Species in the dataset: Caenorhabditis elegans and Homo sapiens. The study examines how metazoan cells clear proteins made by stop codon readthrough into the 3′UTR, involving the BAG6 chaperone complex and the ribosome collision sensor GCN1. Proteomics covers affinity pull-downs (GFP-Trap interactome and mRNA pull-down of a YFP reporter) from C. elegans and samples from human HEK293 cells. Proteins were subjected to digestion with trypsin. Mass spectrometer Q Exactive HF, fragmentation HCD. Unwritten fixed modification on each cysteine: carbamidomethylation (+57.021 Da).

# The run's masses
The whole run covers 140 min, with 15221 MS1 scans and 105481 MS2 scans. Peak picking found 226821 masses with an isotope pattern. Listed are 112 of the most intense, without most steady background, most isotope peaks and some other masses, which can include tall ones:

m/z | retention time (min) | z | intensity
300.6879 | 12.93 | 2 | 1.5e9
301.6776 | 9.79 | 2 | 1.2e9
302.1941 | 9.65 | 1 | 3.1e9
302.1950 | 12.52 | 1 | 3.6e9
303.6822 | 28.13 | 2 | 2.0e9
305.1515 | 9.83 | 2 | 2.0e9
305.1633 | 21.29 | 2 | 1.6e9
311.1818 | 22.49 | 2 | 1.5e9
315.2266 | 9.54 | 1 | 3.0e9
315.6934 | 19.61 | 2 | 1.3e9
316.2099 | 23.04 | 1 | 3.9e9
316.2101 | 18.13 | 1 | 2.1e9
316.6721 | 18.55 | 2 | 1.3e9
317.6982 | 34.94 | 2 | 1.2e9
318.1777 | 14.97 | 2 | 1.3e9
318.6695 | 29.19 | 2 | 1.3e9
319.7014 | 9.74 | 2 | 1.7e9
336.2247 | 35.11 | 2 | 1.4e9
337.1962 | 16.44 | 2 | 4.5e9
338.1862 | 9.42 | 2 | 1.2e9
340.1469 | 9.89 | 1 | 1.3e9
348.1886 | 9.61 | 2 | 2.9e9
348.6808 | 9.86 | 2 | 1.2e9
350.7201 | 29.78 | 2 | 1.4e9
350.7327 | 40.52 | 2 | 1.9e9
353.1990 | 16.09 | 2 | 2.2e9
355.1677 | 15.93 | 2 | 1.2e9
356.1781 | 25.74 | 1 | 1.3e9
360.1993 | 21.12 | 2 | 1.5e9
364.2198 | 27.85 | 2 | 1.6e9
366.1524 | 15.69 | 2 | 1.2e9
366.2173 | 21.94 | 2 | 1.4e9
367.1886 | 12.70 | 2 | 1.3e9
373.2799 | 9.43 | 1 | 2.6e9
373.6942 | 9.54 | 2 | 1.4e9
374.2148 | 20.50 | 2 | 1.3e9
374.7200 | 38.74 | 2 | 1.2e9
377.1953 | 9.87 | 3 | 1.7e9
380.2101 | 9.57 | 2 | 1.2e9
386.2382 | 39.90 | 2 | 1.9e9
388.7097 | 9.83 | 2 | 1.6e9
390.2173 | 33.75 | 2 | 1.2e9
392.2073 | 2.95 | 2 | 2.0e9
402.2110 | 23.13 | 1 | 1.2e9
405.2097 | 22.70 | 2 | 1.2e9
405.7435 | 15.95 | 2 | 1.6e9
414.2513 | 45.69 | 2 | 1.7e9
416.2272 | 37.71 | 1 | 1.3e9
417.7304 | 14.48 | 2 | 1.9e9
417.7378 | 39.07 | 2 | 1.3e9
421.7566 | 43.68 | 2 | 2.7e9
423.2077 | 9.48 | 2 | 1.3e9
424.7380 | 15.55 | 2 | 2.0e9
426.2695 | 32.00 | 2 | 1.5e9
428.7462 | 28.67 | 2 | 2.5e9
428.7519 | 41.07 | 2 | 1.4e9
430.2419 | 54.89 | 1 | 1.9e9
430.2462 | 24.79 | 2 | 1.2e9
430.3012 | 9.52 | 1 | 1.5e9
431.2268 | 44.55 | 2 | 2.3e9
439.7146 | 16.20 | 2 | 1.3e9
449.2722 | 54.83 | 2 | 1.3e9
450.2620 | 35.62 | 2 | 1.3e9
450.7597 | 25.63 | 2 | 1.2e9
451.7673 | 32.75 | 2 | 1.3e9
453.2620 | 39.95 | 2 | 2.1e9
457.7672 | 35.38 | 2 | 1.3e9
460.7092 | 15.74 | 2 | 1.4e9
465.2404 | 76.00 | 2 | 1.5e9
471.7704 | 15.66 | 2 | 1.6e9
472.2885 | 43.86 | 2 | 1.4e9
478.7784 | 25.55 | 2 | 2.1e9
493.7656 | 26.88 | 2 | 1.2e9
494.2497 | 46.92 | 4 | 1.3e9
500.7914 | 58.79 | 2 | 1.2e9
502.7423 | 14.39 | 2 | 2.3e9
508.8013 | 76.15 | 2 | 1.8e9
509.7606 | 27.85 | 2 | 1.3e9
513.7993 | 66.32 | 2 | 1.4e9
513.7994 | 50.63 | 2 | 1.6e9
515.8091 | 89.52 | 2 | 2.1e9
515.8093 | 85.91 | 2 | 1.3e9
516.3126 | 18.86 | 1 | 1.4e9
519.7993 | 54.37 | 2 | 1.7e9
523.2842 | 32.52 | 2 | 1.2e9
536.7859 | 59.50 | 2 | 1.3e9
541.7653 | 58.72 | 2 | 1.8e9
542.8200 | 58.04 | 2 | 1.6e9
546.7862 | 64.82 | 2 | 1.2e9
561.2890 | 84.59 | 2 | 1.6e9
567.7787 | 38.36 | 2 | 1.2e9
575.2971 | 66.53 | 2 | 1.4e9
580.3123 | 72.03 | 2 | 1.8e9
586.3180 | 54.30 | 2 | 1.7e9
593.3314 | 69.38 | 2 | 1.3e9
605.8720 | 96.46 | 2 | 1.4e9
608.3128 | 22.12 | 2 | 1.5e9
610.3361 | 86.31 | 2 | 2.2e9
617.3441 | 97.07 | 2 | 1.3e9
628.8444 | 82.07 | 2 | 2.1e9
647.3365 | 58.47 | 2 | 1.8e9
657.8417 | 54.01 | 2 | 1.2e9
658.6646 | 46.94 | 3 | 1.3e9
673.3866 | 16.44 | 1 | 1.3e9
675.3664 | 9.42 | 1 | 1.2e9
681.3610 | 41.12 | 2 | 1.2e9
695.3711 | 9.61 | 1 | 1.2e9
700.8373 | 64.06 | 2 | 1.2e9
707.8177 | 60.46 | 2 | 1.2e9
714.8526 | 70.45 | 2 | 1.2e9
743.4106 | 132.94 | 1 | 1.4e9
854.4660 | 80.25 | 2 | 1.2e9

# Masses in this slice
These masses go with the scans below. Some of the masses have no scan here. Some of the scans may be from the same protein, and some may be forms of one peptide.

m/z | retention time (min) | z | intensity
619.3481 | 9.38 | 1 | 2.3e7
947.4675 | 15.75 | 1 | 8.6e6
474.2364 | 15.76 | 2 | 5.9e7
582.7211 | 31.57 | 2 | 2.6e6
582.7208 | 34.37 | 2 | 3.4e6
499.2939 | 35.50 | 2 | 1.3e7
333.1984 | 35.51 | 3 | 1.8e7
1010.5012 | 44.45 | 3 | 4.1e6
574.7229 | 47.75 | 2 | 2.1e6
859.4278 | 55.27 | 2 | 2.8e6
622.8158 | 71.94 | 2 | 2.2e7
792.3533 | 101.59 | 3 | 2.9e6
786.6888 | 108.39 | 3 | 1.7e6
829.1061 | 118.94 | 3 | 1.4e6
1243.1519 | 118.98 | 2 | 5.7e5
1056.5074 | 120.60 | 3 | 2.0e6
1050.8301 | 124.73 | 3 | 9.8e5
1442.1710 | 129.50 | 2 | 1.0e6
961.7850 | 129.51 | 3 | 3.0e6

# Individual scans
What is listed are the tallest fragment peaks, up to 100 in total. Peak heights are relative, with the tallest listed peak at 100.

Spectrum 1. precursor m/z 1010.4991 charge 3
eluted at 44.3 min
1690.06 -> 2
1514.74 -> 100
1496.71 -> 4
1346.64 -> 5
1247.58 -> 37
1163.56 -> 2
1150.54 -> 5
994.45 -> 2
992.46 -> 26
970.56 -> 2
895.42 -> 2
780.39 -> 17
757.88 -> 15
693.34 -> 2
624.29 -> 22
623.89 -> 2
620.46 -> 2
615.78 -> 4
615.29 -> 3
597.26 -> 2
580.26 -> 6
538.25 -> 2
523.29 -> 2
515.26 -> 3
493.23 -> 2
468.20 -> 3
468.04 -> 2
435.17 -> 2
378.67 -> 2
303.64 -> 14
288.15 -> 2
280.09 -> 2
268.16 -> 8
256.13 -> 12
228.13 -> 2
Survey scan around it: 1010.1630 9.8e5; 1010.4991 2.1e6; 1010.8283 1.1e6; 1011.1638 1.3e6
Call: unknown

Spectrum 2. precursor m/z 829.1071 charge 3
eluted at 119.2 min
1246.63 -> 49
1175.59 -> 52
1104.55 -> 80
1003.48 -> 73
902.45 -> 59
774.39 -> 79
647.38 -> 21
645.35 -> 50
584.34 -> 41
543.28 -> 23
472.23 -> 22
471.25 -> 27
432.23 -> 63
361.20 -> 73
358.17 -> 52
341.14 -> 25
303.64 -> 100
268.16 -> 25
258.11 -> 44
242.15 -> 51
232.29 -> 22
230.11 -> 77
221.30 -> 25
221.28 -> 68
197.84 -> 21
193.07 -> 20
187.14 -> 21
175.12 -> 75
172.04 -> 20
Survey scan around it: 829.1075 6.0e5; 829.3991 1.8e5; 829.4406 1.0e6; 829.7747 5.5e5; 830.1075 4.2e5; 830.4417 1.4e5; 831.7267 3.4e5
Call: TQQLLLATLQEAATTQENVAWR 0.99
Protein: Ubiquinol-cytochrome-c reductase complex assembly factor 3 (UQCC3, Q6UW78, Homo sapiens)
Peak annotations:
| m/z | ion |
|---|---|
| 175.12 | y1+ |
| 230.11 | b2+ |
| 242.15 | int(QL) |
| 258.11 | int(QE) |
| 341.14 | b3-NH3+ |
| 358.17 | b3+ |
| 361.20 | y2+ |
| 432.23 | y3+ |
| 471.25 | b4+ |
| 584.34 | b5+ |
| 645.35 | y5+ |
| 774.39 | y6+ |
| 902.45 | y7+ |
| 1003.48 | y8+ |
| 1104.55 | y9+ |
| 1175.59 | y10+ |
| 1246.63 | y11+ |

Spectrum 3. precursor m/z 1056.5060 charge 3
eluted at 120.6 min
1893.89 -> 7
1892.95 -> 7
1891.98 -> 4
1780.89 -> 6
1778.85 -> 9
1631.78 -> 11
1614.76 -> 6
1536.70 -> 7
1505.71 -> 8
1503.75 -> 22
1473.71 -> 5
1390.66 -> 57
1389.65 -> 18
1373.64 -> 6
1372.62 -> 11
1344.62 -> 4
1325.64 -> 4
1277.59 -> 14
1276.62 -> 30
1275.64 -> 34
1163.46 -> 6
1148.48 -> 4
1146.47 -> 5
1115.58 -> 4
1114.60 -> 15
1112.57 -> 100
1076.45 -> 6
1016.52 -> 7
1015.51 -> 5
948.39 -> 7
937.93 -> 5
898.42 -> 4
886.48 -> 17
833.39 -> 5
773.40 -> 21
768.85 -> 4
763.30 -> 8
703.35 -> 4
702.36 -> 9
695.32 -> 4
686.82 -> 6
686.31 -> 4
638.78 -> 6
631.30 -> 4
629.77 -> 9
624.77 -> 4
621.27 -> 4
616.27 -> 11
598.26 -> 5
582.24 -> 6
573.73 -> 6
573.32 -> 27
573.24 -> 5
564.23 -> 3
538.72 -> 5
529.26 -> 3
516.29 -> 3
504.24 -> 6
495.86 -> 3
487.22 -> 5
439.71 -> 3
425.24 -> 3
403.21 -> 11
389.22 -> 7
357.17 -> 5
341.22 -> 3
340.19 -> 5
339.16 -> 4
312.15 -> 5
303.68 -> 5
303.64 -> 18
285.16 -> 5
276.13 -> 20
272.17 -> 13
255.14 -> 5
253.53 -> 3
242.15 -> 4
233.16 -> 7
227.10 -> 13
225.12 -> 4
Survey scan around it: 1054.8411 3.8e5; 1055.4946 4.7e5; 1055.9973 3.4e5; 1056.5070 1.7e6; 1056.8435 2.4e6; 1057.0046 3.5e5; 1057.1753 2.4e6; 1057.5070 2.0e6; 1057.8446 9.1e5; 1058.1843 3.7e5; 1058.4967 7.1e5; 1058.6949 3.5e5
Call: QRDSEM[+15.9949]GQQSLLFQIDYPEIAEGIMPR 0.99
Protein: Splicing factor 3A subunit 2 (SF3A2, Q15428, Homo sapiens)
Peak annotations:
| m/z | ion |
|---|---|
| 227.10 | int(PE) |
| 242.15 | int(QI) |
| 255.14 | y2-NH3+ |
| 272.17 | y2+ |
| 276.13 | int(FQ) |
| 285.16 | b2+ |
| 340.19 | int(PEI) |
| 389.22 | int(LFQ) |
| 403.21 | y3+ |
| 516.29 | y4+ |
| 538.72 | b9++ |
| 573.24 | b10-H2O++ |
| 573.32 | y5+ |
| 573.73 | b10-NH3++ |
| 582.24 | b10++ |
| 598.26 | b5-H2O+ |
| 616.27 | b5+ |
| 629.77 | b11-H2O++ |
| 638.78 | b11++ |
| 686.31 | b12-H2O++ |
| 686.82 | b12-NH3++ |
| 695.32 | b12++ |
| 702.36 | y6+ |
| 763.30 | b6+ |
| 768.85 | b13++ |
| 773.40 | y7+ |
| 886.48 | y8+ |
| 937.93 | b16-H2O++ |
| 948.39 | b8+ |
| 1015.51 | y9+ |
| 1076.45 | b9+ |
| 1112.57 | y10+ |
| 1146.47 | b10-NH3+ |
| 1163.46 | b10+ |
| 1275.64 | y11+ |
| 1276.62 | y22++ |
| 1325.64 | b12-CH4SO+ |
| 1372.62 | b12-NH3+ |
| 1373.64 | y12-NH3+ |
| 1389.65 | b12+ |
| 1390.66 | y12+ |
| 1503.75 | y13+ |
| 1536.70 | b13+ |
| 1614.76 | y14-NH3+ |
| 1631.78 | y14+ |
| 1778.85 | y15+ |
| 1891.98 | y16+ |

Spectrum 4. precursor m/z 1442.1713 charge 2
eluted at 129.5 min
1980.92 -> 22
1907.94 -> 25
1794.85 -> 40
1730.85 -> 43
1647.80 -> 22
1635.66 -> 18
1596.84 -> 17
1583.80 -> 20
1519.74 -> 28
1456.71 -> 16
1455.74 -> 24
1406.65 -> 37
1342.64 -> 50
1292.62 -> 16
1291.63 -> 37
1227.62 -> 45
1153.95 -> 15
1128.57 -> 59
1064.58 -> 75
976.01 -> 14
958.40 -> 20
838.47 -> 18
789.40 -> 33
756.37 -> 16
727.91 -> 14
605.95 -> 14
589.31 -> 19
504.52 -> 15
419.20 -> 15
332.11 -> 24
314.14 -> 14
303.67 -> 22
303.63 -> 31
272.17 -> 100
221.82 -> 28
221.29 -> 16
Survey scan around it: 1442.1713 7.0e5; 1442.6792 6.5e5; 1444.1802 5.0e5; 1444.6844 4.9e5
Call: DSEMGQQSLLFQIDYPEIAEGIM[+15.9949]PR 0.99
Protein: Splicing factor 3A subunit 2 (SF3A2, Q15428, Homo sapiens)
Peak annotations:
| m/z | ion |
|---|---|
| 272.17 | y2+ |
| 332.11 | b3+ |
| 419.20 | y3+ |
| 589.31 | y5+ |
| 789.40 | y7+ |
| 958.40 | b9-H2O+ |
| 1128.57 | y10+ |
| 1227.62 | y11-CH4SO+ |
| 1291.63 | y11+ |
| 1406.65 | y12+ |
| 1455.74 | y13-CH4SO+ |
| 1519.74 | y13+ |
| 1583.80 | y14-CH4SO+ |
| 1647.80 | y14+ |
| 1794.85 | y15+ |
| 1907.94 | y16+ |

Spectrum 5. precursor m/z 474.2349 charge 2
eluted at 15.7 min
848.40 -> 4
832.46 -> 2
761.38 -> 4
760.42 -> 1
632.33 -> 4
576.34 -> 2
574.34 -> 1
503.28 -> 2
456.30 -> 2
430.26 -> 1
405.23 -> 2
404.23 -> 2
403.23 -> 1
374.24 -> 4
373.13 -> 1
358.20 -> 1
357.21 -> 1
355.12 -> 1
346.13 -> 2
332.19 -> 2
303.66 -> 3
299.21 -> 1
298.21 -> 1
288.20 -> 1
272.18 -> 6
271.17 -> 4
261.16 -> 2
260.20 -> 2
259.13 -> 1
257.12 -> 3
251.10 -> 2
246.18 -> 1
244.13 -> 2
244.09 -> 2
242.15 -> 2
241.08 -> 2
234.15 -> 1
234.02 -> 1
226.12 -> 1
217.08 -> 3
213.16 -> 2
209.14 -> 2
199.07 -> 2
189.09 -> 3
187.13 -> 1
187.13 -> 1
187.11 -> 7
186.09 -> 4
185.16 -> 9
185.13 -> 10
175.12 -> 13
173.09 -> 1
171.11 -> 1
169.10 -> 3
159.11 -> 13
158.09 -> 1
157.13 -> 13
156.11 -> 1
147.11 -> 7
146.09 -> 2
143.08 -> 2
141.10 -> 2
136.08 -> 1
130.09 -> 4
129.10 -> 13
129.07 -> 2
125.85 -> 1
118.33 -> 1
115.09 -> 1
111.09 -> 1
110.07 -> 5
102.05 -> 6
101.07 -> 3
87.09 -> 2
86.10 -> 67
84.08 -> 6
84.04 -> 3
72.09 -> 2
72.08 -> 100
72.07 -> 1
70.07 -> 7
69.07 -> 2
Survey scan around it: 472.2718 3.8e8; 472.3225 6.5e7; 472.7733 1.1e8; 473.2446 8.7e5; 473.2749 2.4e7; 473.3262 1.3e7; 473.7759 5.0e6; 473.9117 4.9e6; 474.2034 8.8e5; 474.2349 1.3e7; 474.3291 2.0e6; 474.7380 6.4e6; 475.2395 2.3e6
Call: VSEEENLK 0.99
Protein: RRP15-like protein (RRP15, Q9Y3B9, Homo sapiens)
Peak annotations:
| m/z | ion |
|---|---|
| 72.08 | imm V |
| 84.04 | imm E-H2O |
| 84.08 | imm K-NH3 |
| 86.10 | imm L/I |
| 102.05 | imm E |
| 129.10 | y1-H2O+ |
| 130.09 | y1-NH3+ |
| 147.11 | y1+ |
| 159.11 | a2+ |
| 169.10 | b2-H2O+ |
| 187.11 | b2+ |
| 189.09 | int(SE-CO) |
| 199.07 | int(SE-H2O) |
| 217.08 | int(SE) |
| 244.09 | int(EN) |
| 260.20 | y2+ |
| 346.13 | int(SEE) |
| 355.12 | int(EEN-H2O) |
| 357.21 | y3-NH3+ |
| 373.13 | int(EEN) |
| 374.24 | y3+ |
| 503.28 | y4+ |
| 632.33 | y5+ |
| 761.38 | y6+ |
| 848.40 | y7+ |

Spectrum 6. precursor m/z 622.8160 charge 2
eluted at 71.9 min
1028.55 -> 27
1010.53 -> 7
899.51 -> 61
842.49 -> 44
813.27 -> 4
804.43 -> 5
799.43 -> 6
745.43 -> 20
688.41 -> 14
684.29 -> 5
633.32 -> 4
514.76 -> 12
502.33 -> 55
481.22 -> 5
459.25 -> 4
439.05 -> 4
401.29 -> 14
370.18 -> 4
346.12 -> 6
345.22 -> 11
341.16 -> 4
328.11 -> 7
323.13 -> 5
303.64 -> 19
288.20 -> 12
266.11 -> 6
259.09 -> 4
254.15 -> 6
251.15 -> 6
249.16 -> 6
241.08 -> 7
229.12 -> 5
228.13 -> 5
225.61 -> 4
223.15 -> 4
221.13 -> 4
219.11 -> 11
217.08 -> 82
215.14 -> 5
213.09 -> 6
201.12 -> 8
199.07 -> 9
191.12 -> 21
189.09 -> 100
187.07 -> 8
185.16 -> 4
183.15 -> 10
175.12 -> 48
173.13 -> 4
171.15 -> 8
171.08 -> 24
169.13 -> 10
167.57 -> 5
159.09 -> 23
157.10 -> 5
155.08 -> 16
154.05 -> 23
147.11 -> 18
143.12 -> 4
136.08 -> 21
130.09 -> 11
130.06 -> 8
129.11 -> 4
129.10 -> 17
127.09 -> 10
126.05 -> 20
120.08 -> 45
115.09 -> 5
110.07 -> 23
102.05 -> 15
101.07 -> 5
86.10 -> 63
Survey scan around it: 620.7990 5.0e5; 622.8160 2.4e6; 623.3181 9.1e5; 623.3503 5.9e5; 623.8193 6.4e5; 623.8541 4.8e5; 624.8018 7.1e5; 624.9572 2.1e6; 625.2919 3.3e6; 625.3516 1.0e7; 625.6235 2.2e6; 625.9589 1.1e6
Call: SEEGPGWTILR 0.99
Protein: RRP15-like protein (RRP15, Q9Y3B9, Homo sapiens)
Peak annotations:
| m/z | ion |
|---|---|
| 86.10 | imm L/I |
| 102.05 | imm E |
| 127.09 | int(GP-CO) |
| 155.08 | int(GP) |
| 159.09 | imm W |
| 175.12 | y1+ |
| 187.07 | int(EG) |
| 189.09 | a2+ |
| 199.07 | b2-H2O+ |
| 215.14 | int(TI) |
| 217.08 | b2+ |
| 241.08 | int(EE-H2O) |
| 259.09 | int(EE) |
| 288.20 | y2+ |
| 328.11 | b3-H2O+ |
| 341.16 | int(PGW) |
| 346.12 | b3+ |
| 401.29 | y3+ |
| 502.33 | y4+ |
| 688.41 | y5+ |
| 745.43 | y6+ |
| 842.49 | y7+ |
| 899.51 | y8+ |
| 1010.53 | y9-H2O+ |
| 1028.55 | y9+ |

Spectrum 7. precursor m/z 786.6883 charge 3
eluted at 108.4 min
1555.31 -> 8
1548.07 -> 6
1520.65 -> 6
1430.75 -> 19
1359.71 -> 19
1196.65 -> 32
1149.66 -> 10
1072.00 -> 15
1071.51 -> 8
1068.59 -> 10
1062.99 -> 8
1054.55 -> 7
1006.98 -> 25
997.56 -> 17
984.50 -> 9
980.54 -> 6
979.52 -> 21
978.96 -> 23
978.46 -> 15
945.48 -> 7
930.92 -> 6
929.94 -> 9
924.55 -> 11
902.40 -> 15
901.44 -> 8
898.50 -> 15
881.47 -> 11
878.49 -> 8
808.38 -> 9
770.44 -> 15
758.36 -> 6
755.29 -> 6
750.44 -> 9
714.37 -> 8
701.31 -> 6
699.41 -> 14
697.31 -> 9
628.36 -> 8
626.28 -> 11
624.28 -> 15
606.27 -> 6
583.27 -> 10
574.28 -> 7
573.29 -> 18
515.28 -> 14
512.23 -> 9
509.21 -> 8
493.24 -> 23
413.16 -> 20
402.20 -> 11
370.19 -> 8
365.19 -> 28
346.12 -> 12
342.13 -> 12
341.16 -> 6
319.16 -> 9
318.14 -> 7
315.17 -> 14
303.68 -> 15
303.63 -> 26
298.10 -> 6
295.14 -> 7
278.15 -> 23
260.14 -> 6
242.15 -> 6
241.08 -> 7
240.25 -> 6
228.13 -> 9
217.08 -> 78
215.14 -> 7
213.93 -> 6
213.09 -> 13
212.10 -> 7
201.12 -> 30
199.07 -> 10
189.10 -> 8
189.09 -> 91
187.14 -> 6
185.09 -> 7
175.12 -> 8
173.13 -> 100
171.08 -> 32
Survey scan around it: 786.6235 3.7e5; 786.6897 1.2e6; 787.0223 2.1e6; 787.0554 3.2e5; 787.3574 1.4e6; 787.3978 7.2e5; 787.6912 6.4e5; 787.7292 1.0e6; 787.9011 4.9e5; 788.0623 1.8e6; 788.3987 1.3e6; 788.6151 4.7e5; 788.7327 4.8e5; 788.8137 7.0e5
Call: SEEGPGWTILRDDFMMGASMK 0.99
Protein: RRP15-like protein (RRP15, Q9Y3B9, Homo sapiens)
Peak annotations:
| m/z | ion |
|---|---|
| 189.09 | a2+ |
| 199.07 | b2-H2O+ |
| 212.10 | int(GPG) |
| 217.08 | b2+ |
| 260.14 | y2-H2O+ |
| 278.15 | y2+ |
| 341.16 | int(PGW) |
| 346.12 | b3+ |
| 365.19 | y3+ |
| 413.16 | int(EEGP) |
| 493.24 | y5+ |
| 509.21 | y9++ |
| 606.27 | y6-H2O+ |
| 624.28 | y6+ |
| 701.31 | y12++ |
| 808.38 | y14++ |
| 901.44 | y15++ |
| 902.40 | y8+ |
| 929.94 | y16++ |
| 978.46 | y17++ |
| 978.96 | y17++ M+1 |
| 1006.98 | y18++ |
| 1062.99 | y19-NH3++ |
| 1071.51 | y19++ |

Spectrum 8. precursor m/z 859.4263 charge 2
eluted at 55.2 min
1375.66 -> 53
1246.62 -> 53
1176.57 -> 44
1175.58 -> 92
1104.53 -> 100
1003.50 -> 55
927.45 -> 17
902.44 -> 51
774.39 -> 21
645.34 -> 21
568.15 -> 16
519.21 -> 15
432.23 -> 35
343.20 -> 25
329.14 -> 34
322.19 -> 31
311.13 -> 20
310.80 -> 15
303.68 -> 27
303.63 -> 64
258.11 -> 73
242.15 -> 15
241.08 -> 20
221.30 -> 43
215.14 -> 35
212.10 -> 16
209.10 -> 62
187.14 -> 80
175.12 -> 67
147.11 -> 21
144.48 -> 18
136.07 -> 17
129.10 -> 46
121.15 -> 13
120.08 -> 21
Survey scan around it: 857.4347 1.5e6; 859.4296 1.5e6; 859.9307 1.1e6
Against scan 2, the neutral mass is about 767.46 Da lighter. Recurring here: that scan's y3+, y5+, y6+, y7+, y8+, y9+, y10+ and y11+.
Call: TLQEAATTQENVAWR 0.99
Protein: Ubiquinol-cytochrome-c reductase complex assembly factor 3 (UQCC3, Q6UW78, Homo sapiens)
Peak annotations:
| m/z | ion |
|---|---|
| 175.12 | y1+ |
| 187.14 | a2+ |
| 215.14 | b2+ |
| 242.15 | int(LQ) |
| 258.11 | int(QE) |
| 311.13 | int(QEA-H2O) |
| 329.14 | int(QEA) |
| 343.20 | b3+ |
| 432.23 | y3+ |
| 645.34 | y5+ |
| 774.39 | y6+ |
| 902.44 | y7+ |
| 927.45 | b9-NH3+ |
| 1003.50 | y8+ |
| 1104.53 | y9+ |
| 1175.58 | y10+ |
| 1246.62 | y11+ |
| 1375.66 | y12+ |

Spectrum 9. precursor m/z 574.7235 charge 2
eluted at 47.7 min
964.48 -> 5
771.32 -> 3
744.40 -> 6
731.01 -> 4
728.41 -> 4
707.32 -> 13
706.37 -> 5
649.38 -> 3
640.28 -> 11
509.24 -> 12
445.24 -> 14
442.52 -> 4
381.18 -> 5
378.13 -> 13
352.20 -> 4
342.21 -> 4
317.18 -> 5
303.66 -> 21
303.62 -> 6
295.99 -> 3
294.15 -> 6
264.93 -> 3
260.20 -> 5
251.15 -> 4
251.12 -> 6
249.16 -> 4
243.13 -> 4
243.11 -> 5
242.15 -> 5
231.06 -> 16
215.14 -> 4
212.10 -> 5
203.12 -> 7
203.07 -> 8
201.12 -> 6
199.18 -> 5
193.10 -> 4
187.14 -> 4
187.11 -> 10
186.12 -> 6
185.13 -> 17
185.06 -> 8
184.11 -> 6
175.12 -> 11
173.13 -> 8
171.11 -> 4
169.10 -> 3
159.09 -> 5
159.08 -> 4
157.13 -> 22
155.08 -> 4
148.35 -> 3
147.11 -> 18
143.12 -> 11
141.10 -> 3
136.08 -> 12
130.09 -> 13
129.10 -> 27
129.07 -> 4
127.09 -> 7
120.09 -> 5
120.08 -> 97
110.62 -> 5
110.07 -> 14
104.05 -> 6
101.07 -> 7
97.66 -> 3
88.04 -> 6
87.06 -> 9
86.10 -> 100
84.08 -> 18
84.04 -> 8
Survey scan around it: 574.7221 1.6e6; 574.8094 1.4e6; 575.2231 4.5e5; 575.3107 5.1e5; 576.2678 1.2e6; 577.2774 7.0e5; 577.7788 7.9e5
Call: DDFMMGASM[+15.9949]K 0.99
Protein: RRP15-like protein (RRP15, Q9Y3B9, Homo sapiens)
Peak annotations:
| m/z | ion |
|---|---|
| 84.08 | imm K-NH3 |
| 88.04 | a1+ |
| 104.05 | imm M |
| 120.08 | imm F |
| 129.10 | y1-H2O+ |
| 130.09 | y1-NH3+ |
| 147.11 | y1+ |
| 203.07 | a2+ |
| 231.06 | b2+ |
| 294.15 | y2+ |
| 317.18 | y3-CH4SO+ |
| 378.13 | b3+ |
| 381.18 | y3+ |
| 445.24 | y5-CH4SO+ |
| 509.24 | y5+ |
| 640.28 | y6+ |
| 707.32 | y7-CH4SO+ |
| 771.32 | y7+ |

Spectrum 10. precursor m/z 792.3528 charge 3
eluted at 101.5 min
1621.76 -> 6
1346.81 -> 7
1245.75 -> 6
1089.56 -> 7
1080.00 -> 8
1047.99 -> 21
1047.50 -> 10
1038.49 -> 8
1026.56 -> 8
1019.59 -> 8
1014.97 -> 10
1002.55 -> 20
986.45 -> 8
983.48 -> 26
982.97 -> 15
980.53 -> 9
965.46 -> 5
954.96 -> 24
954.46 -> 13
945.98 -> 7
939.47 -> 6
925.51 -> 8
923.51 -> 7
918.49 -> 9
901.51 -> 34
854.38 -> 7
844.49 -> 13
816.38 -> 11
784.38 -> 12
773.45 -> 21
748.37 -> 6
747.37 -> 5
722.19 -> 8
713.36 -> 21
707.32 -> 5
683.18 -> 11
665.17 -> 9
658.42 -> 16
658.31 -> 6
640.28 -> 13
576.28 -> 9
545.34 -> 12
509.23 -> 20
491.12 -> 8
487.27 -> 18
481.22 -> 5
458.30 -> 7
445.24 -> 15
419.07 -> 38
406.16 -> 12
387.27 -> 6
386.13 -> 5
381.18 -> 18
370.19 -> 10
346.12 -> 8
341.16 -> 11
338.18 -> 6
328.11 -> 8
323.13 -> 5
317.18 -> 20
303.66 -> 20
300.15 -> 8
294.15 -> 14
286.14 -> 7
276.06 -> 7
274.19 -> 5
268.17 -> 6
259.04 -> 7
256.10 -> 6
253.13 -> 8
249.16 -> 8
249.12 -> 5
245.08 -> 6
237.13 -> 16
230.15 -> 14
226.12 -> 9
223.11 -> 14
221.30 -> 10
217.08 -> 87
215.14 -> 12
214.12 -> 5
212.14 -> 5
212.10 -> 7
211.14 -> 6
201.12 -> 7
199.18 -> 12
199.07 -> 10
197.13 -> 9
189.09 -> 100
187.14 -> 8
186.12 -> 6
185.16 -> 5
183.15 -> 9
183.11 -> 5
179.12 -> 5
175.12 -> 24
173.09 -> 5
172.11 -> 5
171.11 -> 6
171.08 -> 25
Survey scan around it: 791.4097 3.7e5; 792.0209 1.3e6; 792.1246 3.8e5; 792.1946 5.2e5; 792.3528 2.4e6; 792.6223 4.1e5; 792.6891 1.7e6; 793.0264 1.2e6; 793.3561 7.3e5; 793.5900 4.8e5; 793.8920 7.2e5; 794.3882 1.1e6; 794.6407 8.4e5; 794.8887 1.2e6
Call: SEEGPGWTILRDDFMMGASM[+15.9949]K at M+1 0.90
Protein: RRP15-like protein (RRP15, Q9Y3B9, Homo sapiens)
Peak annotations:
| m/z | ion |
|---|---|
| 189.09 | a2+ |
| 199.07 | b2-H2O+ |
| 212.10 | int(GPG) |
| 217.08 | b2+ |
| 230.15 | y2-CH4SO+ |
| 294.15 | y2+ |
| 317.18 | y3-CH4SO+ |
| 328.11 | b3-H2O+ |
| 346.12 | b3+ |
| 381.18 | y3+ |
| 445.24 | y5-CH4SO+ |
| 509.23 | y5+ |
| 576.28 | y6-CH4SO+ |
| 640.28 | y6+ |
| 707.32 | y7-CH4SO+ |
| 784.38 | y14-CH4SO++ |
| 816.38 | y14++ |
| 954.46 | y17-CH4SO++ |
| 954.96 | y17-CH4SO++ M+1 |
| 982.97 | y18-CH4SO++ |
| 983.48 | y18-CH4SO++ M+1 |
| 986.45 | y17++ |
| 1014.97 | y18++ |

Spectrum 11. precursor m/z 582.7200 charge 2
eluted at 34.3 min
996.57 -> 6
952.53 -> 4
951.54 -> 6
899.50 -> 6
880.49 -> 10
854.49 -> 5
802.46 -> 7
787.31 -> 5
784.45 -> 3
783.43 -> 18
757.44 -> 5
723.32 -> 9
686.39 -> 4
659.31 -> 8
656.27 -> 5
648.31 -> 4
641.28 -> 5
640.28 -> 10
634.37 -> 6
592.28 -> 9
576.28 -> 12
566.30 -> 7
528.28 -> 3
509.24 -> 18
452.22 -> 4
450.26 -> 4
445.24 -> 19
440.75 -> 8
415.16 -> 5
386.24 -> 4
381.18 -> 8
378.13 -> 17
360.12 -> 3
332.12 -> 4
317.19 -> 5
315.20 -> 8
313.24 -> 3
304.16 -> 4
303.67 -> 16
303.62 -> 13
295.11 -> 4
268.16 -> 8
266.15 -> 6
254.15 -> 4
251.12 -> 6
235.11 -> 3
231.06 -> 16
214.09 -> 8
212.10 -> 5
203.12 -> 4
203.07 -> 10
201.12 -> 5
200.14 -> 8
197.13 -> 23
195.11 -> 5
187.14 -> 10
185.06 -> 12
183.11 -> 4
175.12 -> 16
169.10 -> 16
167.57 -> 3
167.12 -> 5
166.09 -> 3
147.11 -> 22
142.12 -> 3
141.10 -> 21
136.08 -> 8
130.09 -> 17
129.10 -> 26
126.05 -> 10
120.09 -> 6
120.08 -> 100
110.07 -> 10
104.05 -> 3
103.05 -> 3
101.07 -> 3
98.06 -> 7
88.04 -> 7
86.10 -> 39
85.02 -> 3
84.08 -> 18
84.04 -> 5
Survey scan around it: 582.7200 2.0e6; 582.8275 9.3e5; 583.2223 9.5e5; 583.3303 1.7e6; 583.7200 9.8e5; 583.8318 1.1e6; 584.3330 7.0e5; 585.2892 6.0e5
Against scan 9, this peptide measures about 15.99 Da heavier. Shared peaks include scan 9's b2+, b3+, y1+, y3+, y5+ and y6+. Shifted by that mass: that scan's y7+ to 787.31.
Call: DDFM[+15.9949]MGASM[+15.9949]K 0.50; else DDFMM[+15.9949]GASM[+15.9949]K 0.45
Protein: RRP15-like protein (RRP15, Q9Y3B9, Homo sapiens)
Peak annotations (first sequence):
| m/z | ion |
|---|---|
| 84.08 | imm K-NH3 |
| 88.04 | a1+ |
| 104.05 | imm M |
| 120.08 | imm F |
| 129.10 | y1-H2O+ |
| 130.09 | y1-NH3+ |
| 147.11 | y1+ |
| 203.07 | a2+ |
| 231.06 | b2+ |
| 360.12 | b3-H2O+ |
| 378.13 | b3+ |
| 381.18 | y3+ |
| 445.24 | y5-CH4SO+ |
| 452.22 | y4+ |
| 509.24 | y5+ |
| 576.28 | y6-CH4SO+ |
| 640.28 | y6+ |
| 723.32 | y7-CH4SO+ |
| 787.31 | y7+ |

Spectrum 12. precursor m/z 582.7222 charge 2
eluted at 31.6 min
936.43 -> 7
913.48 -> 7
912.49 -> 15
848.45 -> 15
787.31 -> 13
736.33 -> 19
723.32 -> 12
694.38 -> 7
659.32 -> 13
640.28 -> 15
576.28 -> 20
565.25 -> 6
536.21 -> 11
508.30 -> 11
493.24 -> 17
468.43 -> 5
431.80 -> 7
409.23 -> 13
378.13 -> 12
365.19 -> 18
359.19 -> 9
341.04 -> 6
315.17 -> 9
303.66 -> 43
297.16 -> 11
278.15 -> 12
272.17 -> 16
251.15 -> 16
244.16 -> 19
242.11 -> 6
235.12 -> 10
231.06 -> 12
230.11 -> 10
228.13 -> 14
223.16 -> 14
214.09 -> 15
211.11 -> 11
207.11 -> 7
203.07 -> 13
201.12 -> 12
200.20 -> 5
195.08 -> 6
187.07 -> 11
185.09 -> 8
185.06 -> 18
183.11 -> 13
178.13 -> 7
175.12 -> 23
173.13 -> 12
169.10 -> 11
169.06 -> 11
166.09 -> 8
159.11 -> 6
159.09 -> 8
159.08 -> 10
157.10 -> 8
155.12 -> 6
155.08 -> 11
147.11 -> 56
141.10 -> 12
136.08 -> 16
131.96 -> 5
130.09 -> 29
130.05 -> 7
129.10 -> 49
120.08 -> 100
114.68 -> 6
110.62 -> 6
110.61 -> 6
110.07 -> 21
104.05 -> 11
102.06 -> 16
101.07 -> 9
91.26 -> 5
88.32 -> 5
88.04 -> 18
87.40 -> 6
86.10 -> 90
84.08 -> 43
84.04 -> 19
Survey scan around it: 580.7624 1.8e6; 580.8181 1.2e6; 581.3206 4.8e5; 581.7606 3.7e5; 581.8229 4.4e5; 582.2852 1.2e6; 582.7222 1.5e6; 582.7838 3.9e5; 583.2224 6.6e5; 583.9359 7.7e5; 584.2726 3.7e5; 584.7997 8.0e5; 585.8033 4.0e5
Compared with scan 9, the neutral mass is about 16.00 Da heavier. Shared peaks include that scan's b2+, b3+, y1+ and y6+. Shifted by that mass: scan 9's y7+ to 787.31.
Call: DDFM[+15.9949]M[+15.9949]GASMK 0.99
Protein: RRP15-like protein (RRP15, Q9Y3B9, Homo sapiens)
Peak annotations:
| m/z | ion |
|---|---|
| 84.08 | imm K-NH3 |
| 88.04 | a1+ |
| 104.05 | imm M |
| 120.08 | imm F |
| 129.10 | y1-H2O+ |
| 130.09 | y1-NH3+ |
| 147.11 | y1+ |
| 203.07 | a2+ |
| 231.06 | b2+ |
| 278.15 | y2+ |
| 365.19 | y3+ |
| 378.13 | b3+ |
| 493.24 | y5+ |
| 576.28 | y6-CH4SO+ |
| 640.28 | y6+ |
| 723.32 | y7-CH4SO+ |
| 787.31 | y7+ |

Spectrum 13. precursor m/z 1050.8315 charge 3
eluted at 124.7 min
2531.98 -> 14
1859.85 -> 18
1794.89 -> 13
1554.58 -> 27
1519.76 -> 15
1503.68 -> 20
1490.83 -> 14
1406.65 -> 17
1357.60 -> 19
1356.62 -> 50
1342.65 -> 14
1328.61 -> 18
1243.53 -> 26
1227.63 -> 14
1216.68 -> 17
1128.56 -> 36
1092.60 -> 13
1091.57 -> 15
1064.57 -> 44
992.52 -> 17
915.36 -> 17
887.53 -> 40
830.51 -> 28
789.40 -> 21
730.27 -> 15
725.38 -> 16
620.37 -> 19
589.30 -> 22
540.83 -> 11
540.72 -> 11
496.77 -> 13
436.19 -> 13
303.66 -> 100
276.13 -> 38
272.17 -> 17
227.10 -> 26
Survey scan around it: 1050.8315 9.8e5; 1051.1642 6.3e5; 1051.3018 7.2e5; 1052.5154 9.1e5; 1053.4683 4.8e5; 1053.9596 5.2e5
Against scan 4, this peptide measures about 267.14 Da heavier. Shared peaks include scan 4's y2+, y5+, y7+, y10+, y12+ and y13+.
Call: [-17.0265]-QRDSEMGQQSLLFQIDYPEIAEGIM[+15.9949]PR 0.90
Protein: Splicing factor 3A subunit 2 (SF3A2, Q15428, Homo sapiens)
Peak annotations:
| m/z | ion |
|---|---|
| 272.17 | y2+ |
| 589.30 | y5+ |
| 730.27 | b6+ |
| 789.40 | y7+ |
| 915.36 | b8+ |
| 1064.57 | y10-CH4SO+ |
| 1128.56 | y10+ |
| 1227.63 | y11-CH4SO+ |
| 1243.53 | b11+ |
| 1342.65 | y12-CH4SO+ |
| 1356.62 | b12+ |
| 1406.65 | y12+ |
| 1503.68 | b13+ |
| 1519.76 | y13+ |
| 1794.89 | y15+ |
| 1859.85 | b16+ |

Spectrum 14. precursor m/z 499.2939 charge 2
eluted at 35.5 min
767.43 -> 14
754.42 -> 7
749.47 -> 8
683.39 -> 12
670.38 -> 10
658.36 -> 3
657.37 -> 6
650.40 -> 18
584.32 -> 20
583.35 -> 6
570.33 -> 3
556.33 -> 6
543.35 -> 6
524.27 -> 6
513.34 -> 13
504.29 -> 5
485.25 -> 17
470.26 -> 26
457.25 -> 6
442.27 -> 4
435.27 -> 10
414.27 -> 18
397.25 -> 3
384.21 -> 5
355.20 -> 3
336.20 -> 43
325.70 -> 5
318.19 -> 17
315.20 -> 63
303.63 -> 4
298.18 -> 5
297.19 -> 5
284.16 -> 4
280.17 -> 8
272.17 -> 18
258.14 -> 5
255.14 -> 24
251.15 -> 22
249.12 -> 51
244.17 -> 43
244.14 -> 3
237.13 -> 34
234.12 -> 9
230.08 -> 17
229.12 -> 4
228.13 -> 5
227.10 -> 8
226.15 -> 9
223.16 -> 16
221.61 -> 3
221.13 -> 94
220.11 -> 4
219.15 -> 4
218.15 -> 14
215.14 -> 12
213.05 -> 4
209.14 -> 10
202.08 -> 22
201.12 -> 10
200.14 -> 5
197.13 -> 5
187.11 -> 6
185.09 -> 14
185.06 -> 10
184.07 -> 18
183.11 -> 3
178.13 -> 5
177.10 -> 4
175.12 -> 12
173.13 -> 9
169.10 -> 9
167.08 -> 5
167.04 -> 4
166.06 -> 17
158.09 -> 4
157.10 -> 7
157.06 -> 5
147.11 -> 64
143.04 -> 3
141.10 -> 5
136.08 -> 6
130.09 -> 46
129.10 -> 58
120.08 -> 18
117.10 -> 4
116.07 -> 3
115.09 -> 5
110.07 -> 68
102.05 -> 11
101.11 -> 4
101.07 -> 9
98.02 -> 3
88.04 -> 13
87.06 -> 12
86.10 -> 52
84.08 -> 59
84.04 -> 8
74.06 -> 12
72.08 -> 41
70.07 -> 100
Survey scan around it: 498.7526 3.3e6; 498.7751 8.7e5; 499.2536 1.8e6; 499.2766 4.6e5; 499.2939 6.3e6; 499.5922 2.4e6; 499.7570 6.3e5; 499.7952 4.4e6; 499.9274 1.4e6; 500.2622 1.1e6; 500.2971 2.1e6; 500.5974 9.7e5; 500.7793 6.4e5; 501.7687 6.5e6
Call: TFVHVVPAK 0.99
Protein: Large ribosomal subunit protein bL27m (MRPL27, Q9P0M9, Homo sapiens)
Peak annotations:
| m/z | ion |
|---|---|
| 70.07 | imm P |
| 72.08 | imm V |
| 74.06 | a1+ |
| 84.08 | imm K-NH3 |
| 101.11 | imm K |
| 110.07 | imm H |
| 120.08 | imm F |
| 129.10 | y1-H2O+ |
| 130.09 | y1-NH3+ |
| 141.10 | int(PA-CO) |
| 147.11 | y1+ |
| 169.10 | int(PA) |
| 197.13 | int(VP) |
| 200.14 | y2-H2O+ |
| 201.12 | y2-NH3+ |
| 209.14 | int(VH-CO) |
| 218.15 | y2+ |
| 221.13 | a2+ |
| 234.12 | b4-H2O++ |
| 237.13 | int(VH) |
| 249.12 | b2+ |
| 297.19 | y3-H2O+ |
| 298.18 | y3-NH3+ |
| 315.20 | y3+ |
| 325.70 | y6++ |
| 336.20 | int(VHV) |
| 397.25 | y4-NH3+ |
| 414.27 | y4+ |
| 435.27 | int(VHVV) |
| 457.25 | a4+ |
| 485.25 | b4+ |
| 513.34 | y5+ |
| 556.33 | a5+ |
| 584.32 | b5+ |
| 650.40 | y6+ |
| 683.39 | b6+ |
| 749.47 | y7+ |

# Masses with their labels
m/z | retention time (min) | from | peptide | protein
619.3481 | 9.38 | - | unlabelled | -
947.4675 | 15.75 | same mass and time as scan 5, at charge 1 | VSEEENLK | RRP15
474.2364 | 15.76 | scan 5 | VSEEENLK | RRP15
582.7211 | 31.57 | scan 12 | DDFM[+15.9949]M[+15.9949]GASMK | RRP15
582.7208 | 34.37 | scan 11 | DDFM[+15.9949]MGASM[+15.9949]K (site uncertain) | RRP15
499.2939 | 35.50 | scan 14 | TFVHVVPAK | MRPL27
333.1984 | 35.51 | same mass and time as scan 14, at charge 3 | TFVHVVPAK | MRPL27
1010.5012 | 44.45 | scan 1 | unlabelled | -
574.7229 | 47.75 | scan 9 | DDFMMGASM[+15.9949]K | RRP15
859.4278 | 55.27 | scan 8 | TLQEAATTQENVAWR | UQCC3
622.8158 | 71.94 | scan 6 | SEEGPGWTILR | RRP15
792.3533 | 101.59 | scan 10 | SEEGPGWTILRDDFMMGASM[+15.9949]K at M+1 | RRP15
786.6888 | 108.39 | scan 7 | SEEGPGWTILRDDFMMGASMK | RRP15
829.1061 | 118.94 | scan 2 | TQQLLLATLQEAATTQENVAWR | UQCC3
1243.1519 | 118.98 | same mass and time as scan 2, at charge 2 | TQQLLLATLQEAATTQENVAWR | UQCC3
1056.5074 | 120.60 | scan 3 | QRDSEM[+15.9949]GQQSLLFQIDYPEIAEGIMPR | SF3A2
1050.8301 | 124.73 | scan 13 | [-17.0265]-QRDSEMGQQSLLFQIDYPEIAEGIM[+15.9949]PR | SF3A2
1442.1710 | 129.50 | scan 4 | DSEMGQQSLLFQIDYPEIAEGIM[+15.9949]PR | SF3A2
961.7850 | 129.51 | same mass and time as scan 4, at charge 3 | DSEMGQQSLLFQIDYPEIAEGIM[+15.9949]PR | SF3A2

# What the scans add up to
- Scans 2 and 8: 2 peptides of Ubiquinol-cytochrome-c reductase complex assembly factor 3 (UQCC3, Q6UW78, Homo sapiens). These scans cover residues 56-77 of its 93 residues.
- Scans 3, 4 and 13: 2 peptides of Splicing factor 3A subunit 2 (SF3A2, Q15428, Homo sapiens). These scans cover residues 122-148 of its 464 residues.
- Scans 5, 6, 7, 9, 10, 11 and 12: 4 peptides of RRP15-like protein (RRP15, Q9Y3B9, Homo sapiens). These scans cover residues 10-17 and 240-260 of its 282 residues.